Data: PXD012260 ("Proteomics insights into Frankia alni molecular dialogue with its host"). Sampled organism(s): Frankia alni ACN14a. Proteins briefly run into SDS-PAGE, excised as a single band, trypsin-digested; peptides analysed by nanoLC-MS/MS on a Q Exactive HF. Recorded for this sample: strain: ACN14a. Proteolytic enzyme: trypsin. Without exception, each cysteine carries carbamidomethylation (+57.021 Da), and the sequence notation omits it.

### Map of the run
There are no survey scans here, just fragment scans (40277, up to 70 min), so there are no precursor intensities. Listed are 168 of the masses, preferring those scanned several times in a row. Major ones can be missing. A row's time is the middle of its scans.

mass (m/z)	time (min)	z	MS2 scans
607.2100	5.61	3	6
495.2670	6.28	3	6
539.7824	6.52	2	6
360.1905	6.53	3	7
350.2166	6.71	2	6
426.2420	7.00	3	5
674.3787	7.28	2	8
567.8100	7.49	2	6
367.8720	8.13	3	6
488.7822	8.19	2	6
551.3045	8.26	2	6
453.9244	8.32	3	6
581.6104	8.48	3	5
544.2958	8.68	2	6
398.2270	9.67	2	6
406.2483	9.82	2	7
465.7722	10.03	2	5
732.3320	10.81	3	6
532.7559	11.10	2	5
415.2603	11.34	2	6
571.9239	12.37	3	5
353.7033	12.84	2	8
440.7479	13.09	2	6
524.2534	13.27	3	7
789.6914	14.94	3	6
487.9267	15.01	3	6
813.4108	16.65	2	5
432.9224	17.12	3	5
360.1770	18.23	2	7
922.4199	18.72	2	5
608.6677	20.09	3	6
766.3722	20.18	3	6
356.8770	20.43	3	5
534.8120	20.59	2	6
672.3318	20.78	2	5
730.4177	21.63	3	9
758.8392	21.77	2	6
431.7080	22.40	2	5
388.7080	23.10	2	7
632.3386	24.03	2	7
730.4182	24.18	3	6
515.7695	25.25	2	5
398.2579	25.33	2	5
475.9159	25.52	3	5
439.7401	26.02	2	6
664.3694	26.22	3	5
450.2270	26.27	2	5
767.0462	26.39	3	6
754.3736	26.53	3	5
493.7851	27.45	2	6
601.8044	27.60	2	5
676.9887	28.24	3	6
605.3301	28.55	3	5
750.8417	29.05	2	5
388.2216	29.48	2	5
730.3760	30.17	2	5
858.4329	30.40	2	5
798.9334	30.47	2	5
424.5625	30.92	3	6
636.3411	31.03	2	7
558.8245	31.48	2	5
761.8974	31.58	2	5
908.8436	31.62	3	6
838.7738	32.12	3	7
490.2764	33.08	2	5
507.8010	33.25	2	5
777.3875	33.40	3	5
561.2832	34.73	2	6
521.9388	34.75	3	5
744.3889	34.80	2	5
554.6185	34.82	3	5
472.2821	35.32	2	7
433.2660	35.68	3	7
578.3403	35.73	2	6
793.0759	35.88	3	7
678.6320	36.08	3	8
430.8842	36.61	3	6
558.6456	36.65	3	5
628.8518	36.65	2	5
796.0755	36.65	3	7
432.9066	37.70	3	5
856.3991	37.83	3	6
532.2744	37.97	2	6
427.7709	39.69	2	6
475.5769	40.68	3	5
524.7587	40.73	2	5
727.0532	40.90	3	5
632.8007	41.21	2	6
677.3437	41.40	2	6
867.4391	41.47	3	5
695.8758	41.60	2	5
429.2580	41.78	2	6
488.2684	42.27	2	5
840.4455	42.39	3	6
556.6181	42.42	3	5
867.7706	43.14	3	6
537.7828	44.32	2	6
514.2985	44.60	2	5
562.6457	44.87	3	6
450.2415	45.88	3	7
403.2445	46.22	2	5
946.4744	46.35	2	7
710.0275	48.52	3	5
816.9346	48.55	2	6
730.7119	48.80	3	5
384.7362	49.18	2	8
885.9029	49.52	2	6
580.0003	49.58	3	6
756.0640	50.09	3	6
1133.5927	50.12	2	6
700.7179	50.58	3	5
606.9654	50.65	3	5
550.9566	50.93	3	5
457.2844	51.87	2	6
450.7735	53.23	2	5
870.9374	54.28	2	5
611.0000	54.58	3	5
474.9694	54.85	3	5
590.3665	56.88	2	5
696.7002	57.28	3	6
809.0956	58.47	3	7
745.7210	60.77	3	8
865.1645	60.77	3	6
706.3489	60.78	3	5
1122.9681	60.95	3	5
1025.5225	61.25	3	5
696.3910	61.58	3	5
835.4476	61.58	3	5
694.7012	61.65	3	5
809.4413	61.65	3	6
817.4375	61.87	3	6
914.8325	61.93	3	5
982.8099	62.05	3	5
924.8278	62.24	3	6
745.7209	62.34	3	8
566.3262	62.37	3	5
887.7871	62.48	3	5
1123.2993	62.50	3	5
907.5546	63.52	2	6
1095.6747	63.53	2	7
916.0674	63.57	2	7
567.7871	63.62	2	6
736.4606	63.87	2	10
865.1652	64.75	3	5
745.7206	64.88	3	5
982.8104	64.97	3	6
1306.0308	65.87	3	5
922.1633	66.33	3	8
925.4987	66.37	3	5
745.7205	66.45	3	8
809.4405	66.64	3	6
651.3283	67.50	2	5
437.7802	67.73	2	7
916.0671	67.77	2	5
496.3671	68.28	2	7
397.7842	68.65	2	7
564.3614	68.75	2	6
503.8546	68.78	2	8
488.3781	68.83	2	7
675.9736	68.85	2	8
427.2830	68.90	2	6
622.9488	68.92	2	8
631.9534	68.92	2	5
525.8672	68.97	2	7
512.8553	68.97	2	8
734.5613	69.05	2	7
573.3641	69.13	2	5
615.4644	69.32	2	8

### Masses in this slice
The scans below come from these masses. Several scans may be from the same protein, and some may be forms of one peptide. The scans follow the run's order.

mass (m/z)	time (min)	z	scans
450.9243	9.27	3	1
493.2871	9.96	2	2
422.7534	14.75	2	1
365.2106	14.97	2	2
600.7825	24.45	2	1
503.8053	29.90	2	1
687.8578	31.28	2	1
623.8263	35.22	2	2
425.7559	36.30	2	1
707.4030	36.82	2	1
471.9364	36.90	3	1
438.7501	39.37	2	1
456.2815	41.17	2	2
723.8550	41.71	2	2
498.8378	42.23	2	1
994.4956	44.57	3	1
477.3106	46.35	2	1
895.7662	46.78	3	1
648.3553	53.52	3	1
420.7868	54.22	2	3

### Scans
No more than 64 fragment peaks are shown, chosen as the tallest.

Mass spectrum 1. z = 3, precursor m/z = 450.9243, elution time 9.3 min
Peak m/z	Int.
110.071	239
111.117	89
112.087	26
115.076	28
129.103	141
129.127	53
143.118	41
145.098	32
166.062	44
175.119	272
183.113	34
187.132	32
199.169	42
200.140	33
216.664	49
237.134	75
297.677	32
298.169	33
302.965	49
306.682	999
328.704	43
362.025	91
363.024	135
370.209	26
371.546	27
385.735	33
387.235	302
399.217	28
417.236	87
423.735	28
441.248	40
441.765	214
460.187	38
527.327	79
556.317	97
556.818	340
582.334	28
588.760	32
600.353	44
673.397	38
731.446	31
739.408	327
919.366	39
Peak labels:
  175.119 y1+ +R
  306.682 y5++
  527.327 b4+
  739.408 b6+ +PD
  370.209 b6++
  297.677 y5-H2O++
  298.169 y5-NH3++
  112.087 immonium R-NH3
Peptide: RKLEPDPSRPR, probability 0.70

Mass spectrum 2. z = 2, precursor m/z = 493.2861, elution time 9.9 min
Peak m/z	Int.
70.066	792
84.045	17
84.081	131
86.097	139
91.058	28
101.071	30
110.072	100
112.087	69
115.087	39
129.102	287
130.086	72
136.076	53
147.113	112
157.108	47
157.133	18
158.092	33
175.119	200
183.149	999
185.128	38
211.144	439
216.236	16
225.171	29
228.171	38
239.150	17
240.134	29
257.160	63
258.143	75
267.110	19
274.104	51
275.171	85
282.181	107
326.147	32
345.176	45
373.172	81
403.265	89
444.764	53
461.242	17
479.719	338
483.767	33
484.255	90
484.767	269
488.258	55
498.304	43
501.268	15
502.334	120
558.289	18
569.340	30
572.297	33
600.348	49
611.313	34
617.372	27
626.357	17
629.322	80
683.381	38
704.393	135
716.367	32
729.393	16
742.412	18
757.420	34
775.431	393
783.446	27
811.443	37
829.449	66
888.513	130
Peak labels:
  147.113 y1+ +K
  275.171 y2+ +Q
  403.265 y3+ +K
  502.334 y4+ +V
  704.393 y6+ +SD
  775.431 y7+ +A
  888.513 y8+ +L
  444.764 y8++
  211.144 b2+ +PL
  282.181 b3+ +A
  129.102 y1-H2O+
  130.086 y1-NH3+
  257.160 y2-H2O+
  258.143 y2-NH3+
  757.420 y7-H2O+
  183.149 a2+
  157.133 LA-CO internal
  185.128 LA internal
  228.171 VK internal
  274.104 ASD internal
  373.172 ASDV internal
  70.066 immonium P
  84.045 immonium Q-NH3
  84.081 immonium K-NH3
  86.097 immonium L/I
  101.071 immonium Q
Peptide: PLASDVKQK, probability 0.99

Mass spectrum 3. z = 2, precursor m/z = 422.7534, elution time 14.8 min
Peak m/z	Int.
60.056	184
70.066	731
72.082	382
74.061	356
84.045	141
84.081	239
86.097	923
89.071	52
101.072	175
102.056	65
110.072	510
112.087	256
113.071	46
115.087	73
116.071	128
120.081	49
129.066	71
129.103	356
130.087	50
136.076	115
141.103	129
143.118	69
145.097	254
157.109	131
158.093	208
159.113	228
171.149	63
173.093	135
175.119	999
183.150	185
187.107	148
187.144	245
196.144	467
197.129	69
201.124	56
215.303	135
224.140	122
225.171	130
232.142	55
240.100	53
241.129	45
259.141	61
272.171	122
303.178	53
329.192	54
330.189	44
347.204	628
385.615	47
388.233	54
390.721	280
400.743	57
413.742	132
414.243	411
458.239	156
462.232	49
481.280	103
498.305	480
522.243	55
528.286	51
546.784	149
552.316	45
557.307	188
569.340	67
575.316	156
Peak labels:
  175.119 y1+ +R
  347.204 y3+ +AT
  462.232 y4+ +D
  575.316 y5+ +L
  498.305 b4+
  569.340 b5+ +A
  157.109 y1-H2O+
  158.093 y1-NH3+
  259.141 y2-NH3+
  329.192 y3-H2O+
  557.307 y5-H2O+
  481.280 b4-NH3+
  552.316 b5-NH3+
  414.243 precursor-NH3++
  74.061 immonium T
  86.097 immonium L/I
  112.087 immonium R-NH3
Peptide: RILDATR, probability 0.99

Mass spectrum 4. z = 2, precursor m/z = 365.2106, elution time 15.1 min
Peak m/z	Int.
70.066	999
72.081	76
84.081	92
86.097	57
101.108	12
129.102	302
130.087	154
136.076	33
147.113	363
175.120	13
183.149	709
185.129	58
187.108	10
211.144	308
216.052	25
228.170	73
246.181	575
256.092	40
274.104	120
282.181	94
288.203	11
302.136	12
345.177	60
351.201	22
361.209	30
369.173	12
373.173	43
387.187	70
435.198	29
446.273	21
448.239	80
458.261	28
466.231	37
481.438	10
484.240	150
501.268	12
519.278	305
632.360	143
Compared with scan 2, the neutral mass is about 256.15 Da lighter. Shared peaks include scan 2's b2+, b3+ and y1+. Moved by the same mass: scan 2's y4+ to 246.181 (y2+ here), y6+ to 448.239 (y4+ here), y7+ to 519.278 (y5+ here), y8+ to 632.360 (y6+ here).
Peak labels:
  147.113 y1+ +K
  246.181 y2+ +V
  361.209 y3+ +D
  448.239 y4+ +S
  519.278 y5+ +A
  632.360 y6+ +L
  211.144 b2+ +PL
  282.181 b3+ +A
  484.240 b5+ +SD
  129.102 y1-H2O+
  130.087 y1-NH3+
  228.170 y2-H2O+
  501.268 y5-H2O+
  351.201 b4-H2O+
  466.231 b5-H2O+
  183.149 a2+
  185.129 LA internal
  256.092 ASD-H2O internal
  274.104 ASD internal
  302.136 SDV internal
  373.173 ASDV internal
  387.187 LASD internal
  70.066 immonium P
  72.081 immonium V
  84.081 immonium K-NH3
  86.097 immonium L/I
  101.108 immonium K
Peptide: PLASDVK, probability 0.99

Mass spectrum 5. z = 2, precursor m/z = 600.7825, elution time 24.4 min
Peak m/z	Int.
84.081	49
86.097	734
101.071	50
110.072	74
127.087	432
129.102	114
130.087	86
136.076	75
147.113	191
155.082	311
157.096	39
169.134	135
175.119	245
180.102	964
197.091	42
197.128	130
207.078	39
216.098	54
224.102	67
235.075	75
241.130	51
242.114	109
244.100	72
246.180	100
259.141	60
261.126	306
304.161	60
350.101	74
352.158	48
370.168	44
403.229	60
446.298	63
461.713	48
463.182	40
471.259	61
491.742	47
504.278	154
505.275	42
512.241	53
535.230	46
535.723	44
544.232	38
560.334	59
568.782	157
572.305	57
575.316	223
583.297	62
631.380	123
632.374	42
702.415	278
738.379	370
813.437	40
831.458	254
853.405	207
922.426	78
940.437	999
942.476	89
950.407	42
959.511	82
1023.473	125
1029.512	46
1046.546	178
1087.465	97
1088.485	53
Peak labels:
  175.119 y1+ +R
  304.161 y2+ +E
  403.229 y3+ +V
  504.278 y4+ +T
  575.316 y5+ +A
  738.379 y6+ +Y
  853.405 y7+ +D
  940.437 y8+ +S
  1087.465 y9+ +M[Oxidation]
  261.126 b2+ +IM[Oxidation]
  463.182 b4+ +SD
  922.426 y8-H2O+
  461.713 y8-H2O++
  1023.473 y9-CH4SO+
  535.230 y9-H2O++
  535.723 y9-NH3++
  197.128 b2-CH4SO+
  568.782 precursor-CH4SO++
  207.078 M[Oxidation]S-CO internal
  235.075 M[Oxidation]S internal
  350.101 M[Oxidation]SD internal
  86.097 immonium L/I
  136.076 immonium Y
Peptide: IM[Oxidation]SDYATVER, probability 0.99
Probably mixed in: GPSQEAANSLVK, 2+, precursor 600.81. Ions: y1+ 147.113, b2+ 155.082, b3+ 242.114, y2+ 246.180, y4+ 446.298, y6+ 631.380, y7+ 702.415, y8+ 831.458, y9+ 959.511, y10+ 1046.546

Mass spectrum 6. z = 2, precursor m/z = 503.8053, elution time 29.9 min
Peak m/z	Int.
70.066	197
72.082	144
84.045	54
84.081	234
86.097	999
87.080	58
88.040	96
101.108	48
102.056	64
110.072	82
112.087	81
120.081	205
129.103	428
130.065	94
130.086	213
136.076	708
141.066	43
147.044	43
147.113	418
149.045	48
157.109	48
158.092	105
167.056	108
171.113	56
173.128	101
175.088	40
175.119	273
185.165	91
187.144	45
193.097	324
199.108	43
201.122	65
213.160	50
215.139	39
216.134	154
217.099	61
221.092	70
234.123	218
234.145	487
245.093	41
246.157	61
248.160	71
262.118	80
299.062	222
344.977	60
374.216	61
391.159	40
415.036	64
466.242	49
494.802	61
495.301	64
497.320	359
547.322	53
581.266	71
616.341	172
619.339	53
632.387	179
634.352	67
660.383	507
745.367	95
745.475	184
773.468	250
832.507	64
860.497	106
Peak labels:
  147.113 y1+ +K
  234.145 y2+ +S
  497.320 b4+
  660.383 b5+ +Y
  773.468 b6+ +L
  860.497 b7+ +S
  129.103 y1-H2O+
  130.086 y1-NH3+
  216.134 y2-H2O+
  632.387 a5+
  745.475 a6+
  832.507 a7+
  494.802 precursor-H2O++
  173.128 LS-CO internal
  201.122 LS internal
  84.081 immonium K-NH3
  86.097 immonium L/I
  101.108 immonium K
  112.087 immonium R-NH3
  136.076 immonium Y
  495.301 precursor-H2O++ iso1
Peptide: RLLNYLSK, probability 0.99

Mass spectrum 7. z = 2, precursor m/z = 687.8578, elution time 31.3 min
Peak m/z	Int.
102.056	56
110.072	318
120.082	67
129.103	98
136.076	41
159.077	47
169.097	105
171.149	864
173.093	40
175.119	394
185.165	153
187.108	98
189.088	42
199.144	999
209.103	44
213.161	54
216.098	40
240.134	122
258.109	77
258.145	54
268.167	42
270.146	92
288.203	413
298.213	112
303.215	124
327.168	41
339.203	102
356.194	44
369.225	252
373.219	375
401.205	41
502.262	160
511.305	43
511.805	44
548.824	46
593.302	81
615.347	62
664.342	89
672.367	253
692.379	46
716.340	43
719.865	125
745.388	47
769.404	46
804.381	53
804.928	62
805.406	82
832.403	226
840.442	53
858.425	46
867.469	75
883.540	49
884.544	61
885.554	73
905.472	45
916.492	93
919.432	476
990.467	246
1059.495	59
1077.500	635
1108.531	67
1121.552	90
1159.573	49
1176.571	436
Peak labels:
  175.119 y1+ +R
  373.219 y3+ +PT
  502.262 y4+ +E
  615.347 y5+ +I
  672.367 y6+ +G
  832.403 y7+ +C
  919.432 y8+ +S
  990.467 y9+ +A
  1077.500 y10+ +S
  1176.571 y11+ +V
  199.144 b2+ +VV
  298.213 b3+ +V
  356.194 y3-NH3+
  1059.495 y10-H2O+
  171.149 a2+
  159.077 SA internal
  169.097 VS-H2O internal
  187.108 VS internal
  240.134 VSA-H2O internal
  258.145 VSA internal
  102.056 immonium E
Peptide: VVVSASCGIEPTR, probability 0.99

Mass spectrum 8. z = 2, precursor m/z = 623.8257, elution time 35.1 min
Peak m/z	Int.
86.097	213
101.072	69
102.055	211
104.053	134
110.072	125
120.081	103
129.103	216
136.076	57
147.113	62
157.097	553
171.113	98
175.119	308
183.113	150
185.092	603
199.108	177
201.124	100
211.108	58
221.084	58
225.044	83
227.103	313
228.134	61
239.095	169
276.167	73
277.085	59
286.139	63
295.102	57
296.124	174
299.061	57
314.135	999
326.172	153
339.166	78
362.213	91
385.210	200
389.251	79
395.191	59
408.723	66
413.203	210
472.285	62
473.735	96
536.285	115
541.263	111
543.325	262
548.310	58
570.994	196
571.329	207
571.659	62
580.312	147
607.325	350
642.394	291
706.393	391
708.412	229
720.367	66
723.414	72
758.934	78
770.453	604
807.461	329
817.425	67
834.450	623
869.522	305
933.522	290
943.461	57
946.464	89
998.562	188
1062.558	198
Peak labels:
  175.119 y1+ +R
  276.167 y2+ +T
  389.251 y3+ +L
  536.285 y4+ +M[Oxidation]
  607.325 y5+ +A
  706.393 y6+ +V
  834.450 y7+ +Q
  933.522 y8+ +V
  1062.558 y9+ +E
  580.312 y10++ +P
  185.092 b2+ +SP
  314.135 b3+ +E
  413.203 b4+ +V
  541.263 b5+ +Q
  472.285 y4-CH4SO+
  543.325 y5-CH4SO+
  642.394 y6-CH4SO+
  770.453 y7-CH4SO+
  817.425 y7-NH3+
  408.723 y7-H2O++
  869.522 y8-CH4SO+
  998.562 y9-CH4SO+
  548.310 y10-CH4SO++
  296.124 b3-H2O+
  395.191 b4-H2O+
  157.097 a2+
  286.139 a3+
  385.210 a4+
  171.113 VA internal
  199.108 PE-CO internal
  227.103 PE internal
  228.134 VQ internal
  326.172 PEV internal
  86.097 immonium L/I
  101.072 immonium Q
  102.055 immonium E
  104.053 immonium M
Peptide: SPEVQVAM[Oxidation]LTR, probability 0.99

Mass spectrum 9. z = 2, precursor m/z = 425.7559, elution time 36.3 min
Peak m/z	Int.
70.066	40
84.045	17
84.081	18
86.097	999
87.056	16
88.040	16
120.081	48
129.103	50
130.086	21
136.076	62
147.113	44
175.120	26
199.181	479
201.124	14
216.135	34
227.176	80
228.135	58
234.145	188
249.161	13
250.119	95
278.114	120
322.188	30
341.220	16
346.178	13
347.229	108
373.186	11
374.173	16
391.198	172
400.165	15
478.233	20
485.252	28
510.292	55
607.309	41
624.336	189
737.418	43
Relative to scan 6, the neutral mass is about 156.10 Da lighter. Recurring here: that scan's y1+ and y2+. Moved by the same mass: that scan's b4+ to 341.220 (b3+ here).
Peak labels:
  147.113 y1+ +K
  234.145 y2+ +S
  347.229 y3+ +L
  510.292 y4+ +Y
  624.336 y5+ +N
  737.418 y6+ +L
  227.176 b2+ +LL
  341.220 b3+ +N
  129.103 y1-H2O+
  130.086 y1-NH3+
  216.135 y2-H2O+
  607.309 y5-NH3+
  199.181 a2+
  201.124 LS internal
  228.135 LN internal
  250.119 NY-CO internal
  278.114 NY internal
  391.198 LNY internal
  478.233 NYLS internal
  84.081 immonium K-NH3
  86.097 immonium L/I
  87.056 immonium N
  136.076 immonium Y
Peptide: LLNYLSK, probability 0.99

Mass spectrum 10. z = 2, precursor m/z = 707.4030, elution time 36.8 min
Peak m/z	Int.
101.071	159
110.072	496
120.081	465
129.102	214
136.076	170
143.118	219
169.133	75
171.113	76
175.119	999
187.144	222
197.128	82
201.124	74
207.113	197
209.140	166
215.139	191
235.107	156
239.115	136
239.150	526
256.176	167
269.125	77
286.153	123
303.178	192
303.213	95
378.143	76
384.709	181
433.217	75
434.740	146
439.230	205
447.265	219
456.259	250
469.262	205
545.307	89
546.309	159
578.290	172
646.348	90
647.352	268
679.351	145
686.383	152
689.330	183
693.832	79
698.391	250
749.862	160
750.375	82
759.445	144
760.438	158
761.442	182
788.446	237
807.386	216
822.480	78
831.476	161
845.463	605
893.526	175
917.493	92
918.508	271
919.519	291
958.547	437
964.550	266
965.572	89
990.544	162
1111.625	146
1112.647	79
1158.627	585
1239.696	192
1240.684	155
Peak labels:
  175.119 y1+ +R
  303.178 y2+ +Q
  788.446 y7+
  845.463 y8+ +G
  958.547 y9+ +I
  1158.627 y11+ +AE
  256.176 b2+ +VR
  456.259 b4+ +AE
  822.480 b8+
  893.526 b9+ +A
  447.265 b9++
  964.550 b10+ +A
  1111.625 b11+ +F
  1239.696 b12+ +Q
  286.153 y2-NH3+
  433.217 y3-NH3+
  239.150 b2-NH3+
  439.230 b4-NH3+
  698.391 precursor-H2O++
  143.118 IG-CO internal
  169.133 PV-CO internal
  171.113 IG internal
  197.128 PV internal
  101.071 immonium Q
  120.081 immonium F
Peptide: VRAEIGPVAAFQR, probability 0.99

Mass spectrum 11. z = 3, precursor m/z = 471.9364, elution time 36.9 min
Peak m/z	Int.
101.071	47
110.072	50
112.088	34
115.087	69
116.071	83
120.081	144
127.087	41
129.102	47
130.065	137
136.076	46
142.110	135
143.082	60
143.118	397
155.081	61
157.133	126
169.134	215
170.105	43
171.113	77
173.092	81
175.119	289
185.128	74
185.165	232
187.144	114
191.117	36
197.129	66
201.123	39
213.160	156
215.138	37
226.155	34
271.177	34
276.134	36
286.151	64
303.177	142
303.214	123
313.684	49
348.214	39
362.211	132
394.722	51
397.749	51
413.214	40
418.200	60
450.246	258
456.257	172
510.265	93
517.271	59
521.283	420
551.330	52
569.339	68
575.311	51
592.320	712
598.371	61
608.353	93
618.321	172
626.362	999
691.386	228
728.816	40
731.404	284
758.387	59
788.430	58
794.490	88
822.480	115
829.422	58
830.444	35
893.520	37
The same neutral mass as scan 10, at another charge and at about the same time. Recurring here: scan 10's b4+, b8+, b9+, y1+ and y2+.
Peak labels:
  175.119 y1+ +R
  303.177 y2+ +Q
  450.246 y3+ +F
  521.283 y4+ +A
  592.320 y5+ +A
  691.386 y6+ +V
  394.722 y7++ +P
  456.257 b4+
  569.339 b5+ +I
  626.362 b6+ +G
  313.684 b6++
  362.211 b7++ +P
  822.480 b8+ +V
  893.520 b9+ +A
  286.151 y2-NH3+
  120.081 b2-NH3++
  551.330 b5-H2O+
  608.353 b6-H2O+
  598.371 a6+
  794.490 a8+
  115.087 AA-CO internal
  127.087 GP-CO internal
  143.082 AA internal
  143.118 IG-CO internal
  155.081 GP internal
  169.134 PV-CO internal
  171.113 IG internal
  197.129 PV internal
  276.134 FQ internal
  101.071 immonium Q
  112.088 immonium R-NH3
Peptide: VRAEIGPVAAFQR, probability 0.99

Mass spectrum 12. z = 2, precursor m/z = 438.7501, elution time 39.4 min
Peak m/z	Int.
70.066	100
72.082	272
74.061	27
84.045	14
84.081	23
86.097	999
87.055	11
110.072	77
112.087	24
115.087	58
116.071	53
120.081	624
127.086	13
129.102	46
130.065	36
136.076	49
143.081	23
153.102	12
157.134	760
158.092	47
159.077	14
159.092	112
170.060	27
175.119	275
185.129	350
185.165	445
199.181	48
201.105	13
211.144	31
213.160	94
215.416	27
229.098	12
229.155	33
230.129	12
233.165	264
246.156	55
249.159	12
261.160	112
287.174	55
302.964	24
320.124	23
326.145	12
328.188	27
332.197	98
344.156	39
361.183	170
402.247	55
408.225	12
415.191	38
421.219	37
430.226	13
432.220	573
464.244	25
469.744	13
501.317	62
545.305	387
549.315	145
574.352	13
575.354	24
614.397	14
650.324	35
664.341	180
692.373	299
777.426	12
Peak labels:
  175.119 y1+ +R
  361.183 y3+ +GE
  432.220 y4+ +A
  545.305 y5+ +L
  692.373 y6+ +F
  185.129 b2+ +AL
  332.197 b3+ +F
  158.092 y1-NH3+
  344.156 y3-NH3+
  415.191 y4-NH3+
  157.134 a2+
  233.165 LF-CO internal
  261.160 LF internal
  84.045 immonium E-H2O
  86.097 immonium L/I
  112.087 immonium R-NH3
  120.081 immonium F
Peptide: ALFLAGER, probability 0.99

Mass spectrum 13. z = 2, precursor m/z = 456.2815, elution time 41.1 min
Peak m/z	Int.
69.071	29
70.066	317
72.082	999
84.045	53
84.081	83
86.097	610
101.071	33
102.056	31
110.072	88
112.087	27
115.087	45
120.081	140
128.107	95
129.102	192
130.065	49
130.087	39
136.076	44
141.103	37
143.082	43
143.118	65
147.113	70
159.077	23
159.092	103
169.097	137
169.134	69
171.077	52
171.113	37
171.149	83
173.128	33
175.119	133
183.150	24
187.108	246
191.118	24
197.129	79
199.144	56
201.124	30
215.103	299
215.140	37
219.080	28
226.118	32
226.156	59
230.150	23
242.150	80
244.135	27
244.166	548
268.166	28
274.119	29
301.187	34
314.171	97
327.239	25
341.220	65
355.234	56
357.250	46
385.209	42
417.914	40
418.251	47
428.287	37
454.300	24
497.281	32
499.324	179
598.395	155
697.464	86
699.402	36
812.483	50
Peak labels:
  147.113 y1+ +K
  244.166 y2+ +P
  357.250 y3+ +L
  428.287 y4+ +A
  499.324 y5+ +A
  598.395 y6+ +V
  697.464 y7+ +V
  812.483 y8+ +D
  215.103 b2+ +VD
  314.171 b3+ +V
  129.102 y1-H2O+
  130.087 y1-NH3+
  226.156 y2-H2O+
  187.108 a2+
  115.087 AA-CO internal
  143.082 AA internal
  143.118 VA-CO internal
  171.113 VA internal
  171.149 VV-CO internal
  199.144 VV internal
  242.150 VAA internal
  341.220 VVAA internal
  355.234 VAAL internal
  385.209 DVVA internal
  70.066 immonium P
  72.082 immonium V
  84.081 immonium K-NH3
  86.097 immonium L/I
Peptide: VDVVAALPK, probability 0.99

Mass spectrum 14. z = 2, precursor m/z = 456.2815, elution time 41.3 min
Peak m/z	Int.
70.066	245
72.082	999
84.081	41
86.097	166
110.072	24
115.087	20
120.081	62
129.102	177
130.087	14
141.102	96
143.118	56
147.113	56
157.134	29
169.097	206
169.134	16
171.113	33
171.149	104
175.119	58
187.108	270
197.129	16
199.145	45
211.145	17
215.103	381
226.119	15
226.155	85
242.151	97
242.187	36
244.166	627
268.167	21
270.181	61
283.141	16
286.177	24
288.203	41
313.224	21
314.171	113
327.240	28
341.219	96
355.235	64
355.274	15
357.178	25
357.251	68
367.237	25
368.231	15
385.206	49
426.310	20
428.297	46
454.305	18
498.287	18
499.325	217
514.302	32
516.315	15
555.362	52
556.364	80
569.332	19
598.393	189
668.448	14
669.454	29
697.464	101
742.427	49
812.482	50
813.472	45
Same precursor as scan 13 and at about the same time. Recurring here: that scan's b3+, y1+, y2+, y3+, y5+, y6+, y7+ and y8+.
Peak labels:
  147.113 y1+ +K
  244.166 y2+ +P
  357.251 y3+ +L
  499.325 y5+ +AA
  598.393 y6+ +V
  697.464 y7+ +V
  812.482 y8+ +D
  215.103 b2+ +VD
  314.171 b3+ +V
  129.102 y1-H2O+
  130.087 y1-NH3+
  226.155 y2-H2O+
  187.108 a2+
  286.177 a3+
  143.118 VA-CO internal
  171.113 VA internal
  171.149 VV-CO internal
  199.145 VV internal
  211.145 LP internal
  242.151 VAA internal
  270.181 VVA internal
  341.219 VVAA internal
  355.235 VAAL internal
  385.206 DVVA internal
  70.066 immonium P
  72.082 immonium V
  84.081 immonium K-NH3
  86.097 immonium L/I
Peptide: VDVVAALPK, probability 0.99

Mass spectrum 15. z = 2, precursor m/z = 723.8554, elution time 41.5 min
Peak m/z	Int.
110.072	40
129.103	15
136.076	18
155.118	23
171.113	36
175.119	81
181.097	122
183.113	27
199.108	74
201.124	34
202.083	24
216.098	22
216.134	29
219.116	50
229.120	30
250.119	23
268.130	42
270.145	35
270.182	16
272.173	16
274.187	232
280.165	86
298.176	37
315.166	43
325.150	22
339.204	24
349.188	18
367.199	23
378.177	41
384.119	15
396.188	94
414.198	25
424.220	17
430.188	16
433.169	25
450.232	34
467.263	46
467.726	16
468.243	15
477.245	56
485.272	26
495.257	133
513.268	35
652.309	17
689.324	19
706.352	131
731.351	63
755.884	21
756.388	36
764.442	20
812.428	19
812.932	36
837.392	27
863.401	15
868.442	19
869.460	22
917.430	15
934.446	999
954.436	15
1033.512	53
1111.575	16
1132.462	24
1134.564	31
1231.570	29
Peak labels:
  175.119 y1+ +R
  274.187 y2+ +V
  706.352 y6+
  837.392 y7+ +M
  934.446 y8+ +P
  467.726 y8++
  1033.512 y9+ +V
  1134.564 y10+ +T
  216.098 b3+ +AGS
  414.198 b5+ +PT
  513.268 b6+ +V
  689.324 y6-NH3+
  396.188 b5-H2O+
  495.257 b6-H2O+
  485.272 a6+
  171.113 PT-CO internal
  181.097 PT-H2O internal
  183.113 TV-H2O internal
  199.108 PT internal
  201.124 TV internal
  280.165 PTV-H2O internal
  298.176 PTV internal
  433.169 PGYD internal
  136.076 immonium Y
Peptide: AGSPTVPMPGYDVR, probability 0.99

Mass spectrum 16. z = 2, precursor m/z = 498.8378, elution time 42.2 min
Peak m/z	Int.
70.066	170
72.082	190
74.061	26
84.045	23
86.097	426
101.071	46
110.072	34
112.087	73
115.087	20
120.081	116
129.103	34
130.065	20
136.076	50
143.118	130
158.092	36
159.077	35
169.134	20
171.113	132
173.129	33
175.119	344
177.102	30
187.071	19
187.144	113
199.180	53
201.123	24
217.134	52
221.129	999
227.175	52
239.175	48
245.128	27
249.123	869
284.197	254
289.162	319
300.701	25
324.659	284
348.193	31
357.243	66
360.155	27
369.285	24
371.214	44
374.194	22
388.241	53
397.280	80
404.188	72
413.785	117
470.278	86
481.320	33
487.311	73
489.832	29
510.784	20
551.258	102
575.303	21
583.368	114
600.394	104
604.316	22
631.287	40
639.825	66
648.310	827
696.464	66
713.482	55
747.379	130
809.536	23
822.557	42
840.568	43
Peak labels:
  175.119 y1+ +R
  388.241 y3+ +GR
  487.311 y4+ +V
  600.394 y5+ +L
  300.701 y5++
  713.482 y6+ +L
  357.243 y6++
  413.785 y7++ +L
  171.113 b2+ +GL
  284.197 b3+ +L
  397.280 b4+ +L
  822.557 b8+
  158.092 y1-NH3+
  371.214 y3-NH3+
  583.368 y5-NH3+
  809.536 y7-NH3+
  143.118 a2+
  369.285 a4+
  489.832 precursor-H2O++
  72.082 immonium V
  86.097 immonium L/I
  112.087 immonium R-NH3
Peptide: GLLLLVGRR, probability 0.99
Probably mixed in: TFVPFDGGR, 2+, precursor 498.25. Ions: b2+ 249.123, y3+ 289.162, b3+ 348.193, y4+ 404.188, y5+ 551.258, y6+ 648.310, y7+ 747.379

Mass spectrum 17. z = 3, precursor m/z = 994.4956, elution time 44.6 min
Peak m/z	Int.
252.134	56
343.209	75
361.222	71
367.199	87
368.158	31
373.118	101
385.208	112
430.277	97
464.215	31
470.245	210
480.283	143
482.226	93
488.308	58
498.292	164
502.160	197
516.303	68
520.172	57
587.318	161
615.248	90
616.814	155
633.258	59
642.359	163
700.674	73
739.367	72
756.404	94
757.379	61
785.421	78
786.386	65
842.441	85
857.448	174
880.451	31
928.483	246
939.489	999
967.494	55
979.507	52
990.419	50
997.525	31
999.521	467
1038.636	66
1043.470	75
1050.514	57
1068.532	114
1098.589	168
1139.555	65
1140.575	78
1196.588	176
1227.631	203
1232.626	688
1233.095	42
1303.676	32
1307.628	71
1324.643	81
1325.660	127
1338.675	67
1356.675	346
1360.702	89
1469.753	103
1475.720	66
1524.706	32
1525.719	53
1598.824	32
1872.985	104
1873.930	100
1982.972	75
Peak labels:
  361.222 y3+ +SVR
  587.318 y5+ +PE
  785.421 y7+ +PT
  842.441 y8+ +G
  939.489 y9+ +P
  470.245 y9++
  1068.532 y10+ +E
  1139.555 y11+ +A
  1196.588 y12+ +G
  1324.643 y13+ +Q
  516.303 b5+
  997.525 b10+
  343.209 y3-H2O+
  1050.514 y10-H2O+
  1307.628 y13-NH3+
  385.208 b4-H2O+
  498.292 b5-H2O+
  979.507 b10-H2O+
  488.308 a5+
  252.134 PGP internal
  367.199 PATP internal
  482.226 PDPAT internal
Peptide: TVTTLPDPATPSASESVQGAEPGPTPESVR as its M+3 isotope, probability 0.90

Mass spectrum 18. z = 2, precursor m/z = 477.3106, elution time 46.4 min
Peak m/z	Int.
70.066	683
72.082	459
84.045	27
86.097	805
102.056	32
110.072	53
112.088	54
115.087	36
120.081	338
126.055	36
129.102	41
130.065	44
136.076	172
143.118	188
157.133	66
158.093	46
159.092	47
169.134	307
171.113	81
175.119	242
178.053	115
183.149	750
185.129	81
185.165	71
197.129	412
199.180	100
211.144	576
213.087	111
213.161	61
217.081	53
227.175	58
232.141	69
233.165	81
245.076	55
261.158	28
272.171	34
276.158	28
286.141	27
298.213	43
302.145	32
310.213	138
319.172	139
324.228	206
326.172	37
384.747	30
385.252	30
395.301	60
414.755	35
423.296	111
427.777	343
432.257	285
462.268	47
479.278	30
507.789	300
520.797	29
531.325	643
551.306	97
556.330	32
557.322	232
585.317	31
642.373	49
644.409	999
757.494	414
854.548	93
Peak labels:
  175.119 y1+ +R
  232.141 y2+ +G
  319.172 y3+ +S
  432.257 y4+ +L
  531.325 y5+ +V
  644.409 y6+ +I
  757.494 y7+ +I
  854.548 y8+ +P
  427.777 y8++
  197.129 b2+ +VP
  310.213 b3+ +I
  423.296 b4+ +I
  158.093 y1-NH3+
  302.145 y3-NH3+
  169.134 a2+
  395.301 a4+
  183.149 PI-CO internal
  185.165 IV-CO internal
  199.180 II-CO internal
  211.144 PI internal
  213.161 IV internal
  227.175 II internal
  324.228 PII internal
  70.066 immonium P
  72.082 immonium V
  86.097 immonium L/I
  112.088 immonium R-NH3
Peptide: VPIIVLSGR, probability 0.99

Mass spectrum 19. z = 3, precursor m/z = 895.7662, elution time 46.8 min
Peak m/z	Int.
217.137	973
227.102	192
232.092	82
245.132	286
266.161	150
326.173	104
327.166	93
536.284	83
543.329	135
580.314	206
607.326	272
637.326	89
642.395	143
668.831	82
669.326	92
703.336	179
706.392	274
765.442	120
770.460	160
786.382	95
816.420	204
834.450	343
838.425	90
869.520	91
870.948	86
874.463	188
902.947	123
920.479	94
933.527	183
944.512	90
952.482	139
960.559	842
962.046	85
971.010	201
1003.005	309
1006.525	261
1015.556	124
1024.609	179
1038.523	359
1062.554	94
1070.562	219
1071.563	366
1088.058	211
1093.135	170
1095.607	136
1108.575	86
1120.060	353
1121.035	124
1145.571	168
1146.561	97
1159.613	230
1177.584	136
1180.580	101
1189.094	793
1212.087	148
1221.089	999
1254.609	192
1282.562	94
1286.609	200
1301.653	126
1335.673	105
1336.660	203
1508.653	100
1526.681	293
Against scan 8, this peptide measures about 1438.64 Da heavier. Shared peaks include that scan's y4+, y5+, y6+, y7+, y8+, y9+ and y10++.
Peak labels:
  536.284 y4+
  607.326 y5+ +A
  706.392 y6+ +V
  834.450 y7+ +Q
  933.527 y8+ +V
  1062.554 y9+ +E
  1159.613 y10+ +P
  580.314 y10++
  838.425 y15++
  902.947 y16++ +E
  952.482 y17++ +V
  1003.005 y18++ +T
  1038.523 y19++ +A
  1120.060 y20++ +Y
  1221.089 y22++ +SD
  1286.609 y23++ +M
  245.132 b2+ +IM
  1526.681 b14+
  543.329 y5-CH4SO+
  642.395 y6-CH4SO+
  869.520 y8-CH4SO+
  870.948 y16-CH4SO++
  920.479 y17-CH4SO++
  971.010 y18-CH4SO++
  1006.525 y19-CH4SO++
  1088.058 y20-CH4SO++
  1189.094 y22-CH4SO++
  1212.087 y22-H2O++
  1254.609 y23-CH4SO++
  217.137 a2+
  227.102 PE internal
  326.173 PEV internal
Peptide: IMSDYATVERDTGSPEVQVAM[Oxidation]LTR, probability 0.99

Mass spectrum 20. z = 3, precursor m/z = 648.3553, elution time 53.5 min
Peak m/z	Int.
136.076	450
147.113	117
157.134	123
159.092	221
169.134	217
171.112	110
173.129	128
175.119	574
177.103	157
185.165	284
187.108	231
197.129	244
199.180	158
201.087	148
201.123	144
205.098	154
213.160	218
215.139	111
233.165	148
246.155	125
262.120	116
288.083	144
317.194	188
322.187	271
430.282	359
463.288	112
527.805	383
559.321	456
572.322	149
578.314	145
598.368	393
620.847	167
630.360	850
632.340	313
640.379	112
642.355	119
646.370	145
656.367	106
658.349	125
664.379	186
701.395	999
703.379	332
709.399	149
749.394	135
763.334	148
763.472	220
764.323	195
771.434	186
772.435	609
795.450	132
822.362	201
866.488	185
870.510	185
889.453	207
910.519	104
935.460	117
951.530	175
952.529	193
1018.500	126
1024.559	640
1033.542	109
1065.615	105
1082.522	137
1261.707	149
Peak labels:
  175.119 y1+ +R
  246.155 y2+ +A
  317.194 y3+ +A
  430.282 y4+ +L
  559.321 y5+ +E
  630.360 y6+ +A
  701.395 y7+ +A
  772.435 y8+ +A
  1033.542 y11+ +GGF
  171.112 b2+ +LG
  664.379 b7+
  910.519 b9+ +VF
  1024.559 b11+ +GG
  646.370 b7-H2O+
  642.355 precursor-H2O+++
  262.120 FGG internal
Peptide: LGAVHSVVFGGFAAAELAAR, probability 0.99

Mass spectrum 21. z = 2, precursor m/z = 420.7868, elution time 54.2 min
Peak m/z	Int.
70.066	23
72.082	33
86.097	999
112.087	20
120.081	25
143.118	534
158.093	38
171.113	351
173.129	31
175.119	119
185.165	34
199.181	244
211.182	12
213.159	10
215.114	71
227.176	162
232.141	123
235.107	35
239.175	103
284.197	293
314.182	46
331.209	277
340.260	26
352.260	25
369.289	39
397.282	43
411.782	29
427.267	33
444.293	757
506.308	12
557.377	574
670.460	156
Compared with scan 16, this peptide measures about 156.10 Da lighter. The peaks in common include scan 16's b2+, b3+, b4+ and y1+. Moved by the same mass: scan 16's y3+ to 232.141 (y2+ here), y4+ to 331.209 (y3+ here), y5+ to 444.293 (y4+ here), y6+ to 557.377 (y5+ here).
Peak labels:
  175.119 y1+ +R
  232.141 y2+ +G
  331.209 y3+ +V
  444.293 y4+ +L
  557.377 y5+ +L
  670.460 y6+ +L
  171.113 b2+ +GL
  284.197 b3+ +L
  397.282 b4+ +L
  158.093 y1-NH3+
  215.114 y2-NH3+
  314.182 y3-NH3+
  427.267 y4-NH3+
  143.118 a2+
  369.289 a4+
  411.782 precursor-H2O++
  185.165 LV-CO internal
  199.181 LL-CO internal
  213.159 LV internal
  227.176 LL internal
  340.260 LLL internal
  72.082 immonium V
  86.097 immonium L/I
  112.087 immonium R-NH3
Peptide: GLLLLVGR, probability 0.99

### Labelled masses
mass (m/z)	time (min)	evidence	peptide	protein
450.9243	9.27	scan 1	RKLEPDPSRPR (uncertain)	kdpE, if the peptide is right
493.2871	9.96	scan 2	PLASDVKQK	rpsO
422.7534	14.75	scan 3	RILDATR	prpE
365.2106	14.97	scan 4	PLASDVK	rpsO
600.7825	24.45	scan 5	IM[Oxidation]SDYATVER	rpsO
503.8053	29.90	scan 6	RLLNYLSK	rpsO
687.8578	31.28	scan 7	VVVSASCGIEPTR	prpE
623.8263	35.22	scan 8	SPEVQVAM[Oxidation]LTR	rpsO
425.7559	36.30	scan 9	LLNYLSK	rpsO
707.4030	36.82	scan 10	VRAEIGPVAAFQR	prpE
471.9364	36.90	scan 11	VRAEIGPVAAFQR	prpE
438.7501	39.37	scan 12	ALFLAGER	prpE
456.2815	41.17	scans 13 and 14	VDVVAALPK	prpE
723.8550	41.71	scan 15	AGSPTVPMPGYDVR	prpE
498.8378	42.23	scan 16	GLLLLVGRR	rpsO
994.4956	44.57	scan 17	TVTTLPDPATPSASESVQGAEPGPTPESVR as its M+3 isotope	kdpE
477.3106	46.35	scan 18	VPIIVLSGR	kdpE
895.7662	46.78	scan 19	IMSDYATVERDTGSPEVQVAM[Oxidation]LTR	rpsO
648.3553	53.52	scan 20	LGAVHSVVFGGFAAAELAAR	prpE
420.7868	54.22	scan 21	GLLLLVGR	rpsO

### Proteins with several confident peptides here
- Scans 2, 4, 5, 6, 8, 9, 16, 19 and 21: 9 peptides of Small ribosomal subunit protein uS15 (rpsO, Q0RDT0). These scans cover residues 2-34, 55-63 and 65-72 of its 89 residues.
- Scans 3, 7, 10, 11, 12, 13, 14, 15 and 20: 7 peptides of Acetyl-CoA synthetase of the propionate catabolism operon with firefly luciferase-like ATPase domain (prpE, Q0RTP1). These scans cover residues 60-66, 159-178, 186-198, 387-394, 438-451 and 589-610 of its 653 residues.
- Scans 17 and 18: 2 peptides of Response regulator in two-component regulatory system with KdpD, regulation of potassium translocation (OmpR family) (kdpE, Q0RF19). These scans cover residues 88-96 and 156-185 of its 259 residues. Scan 1 may belong here too.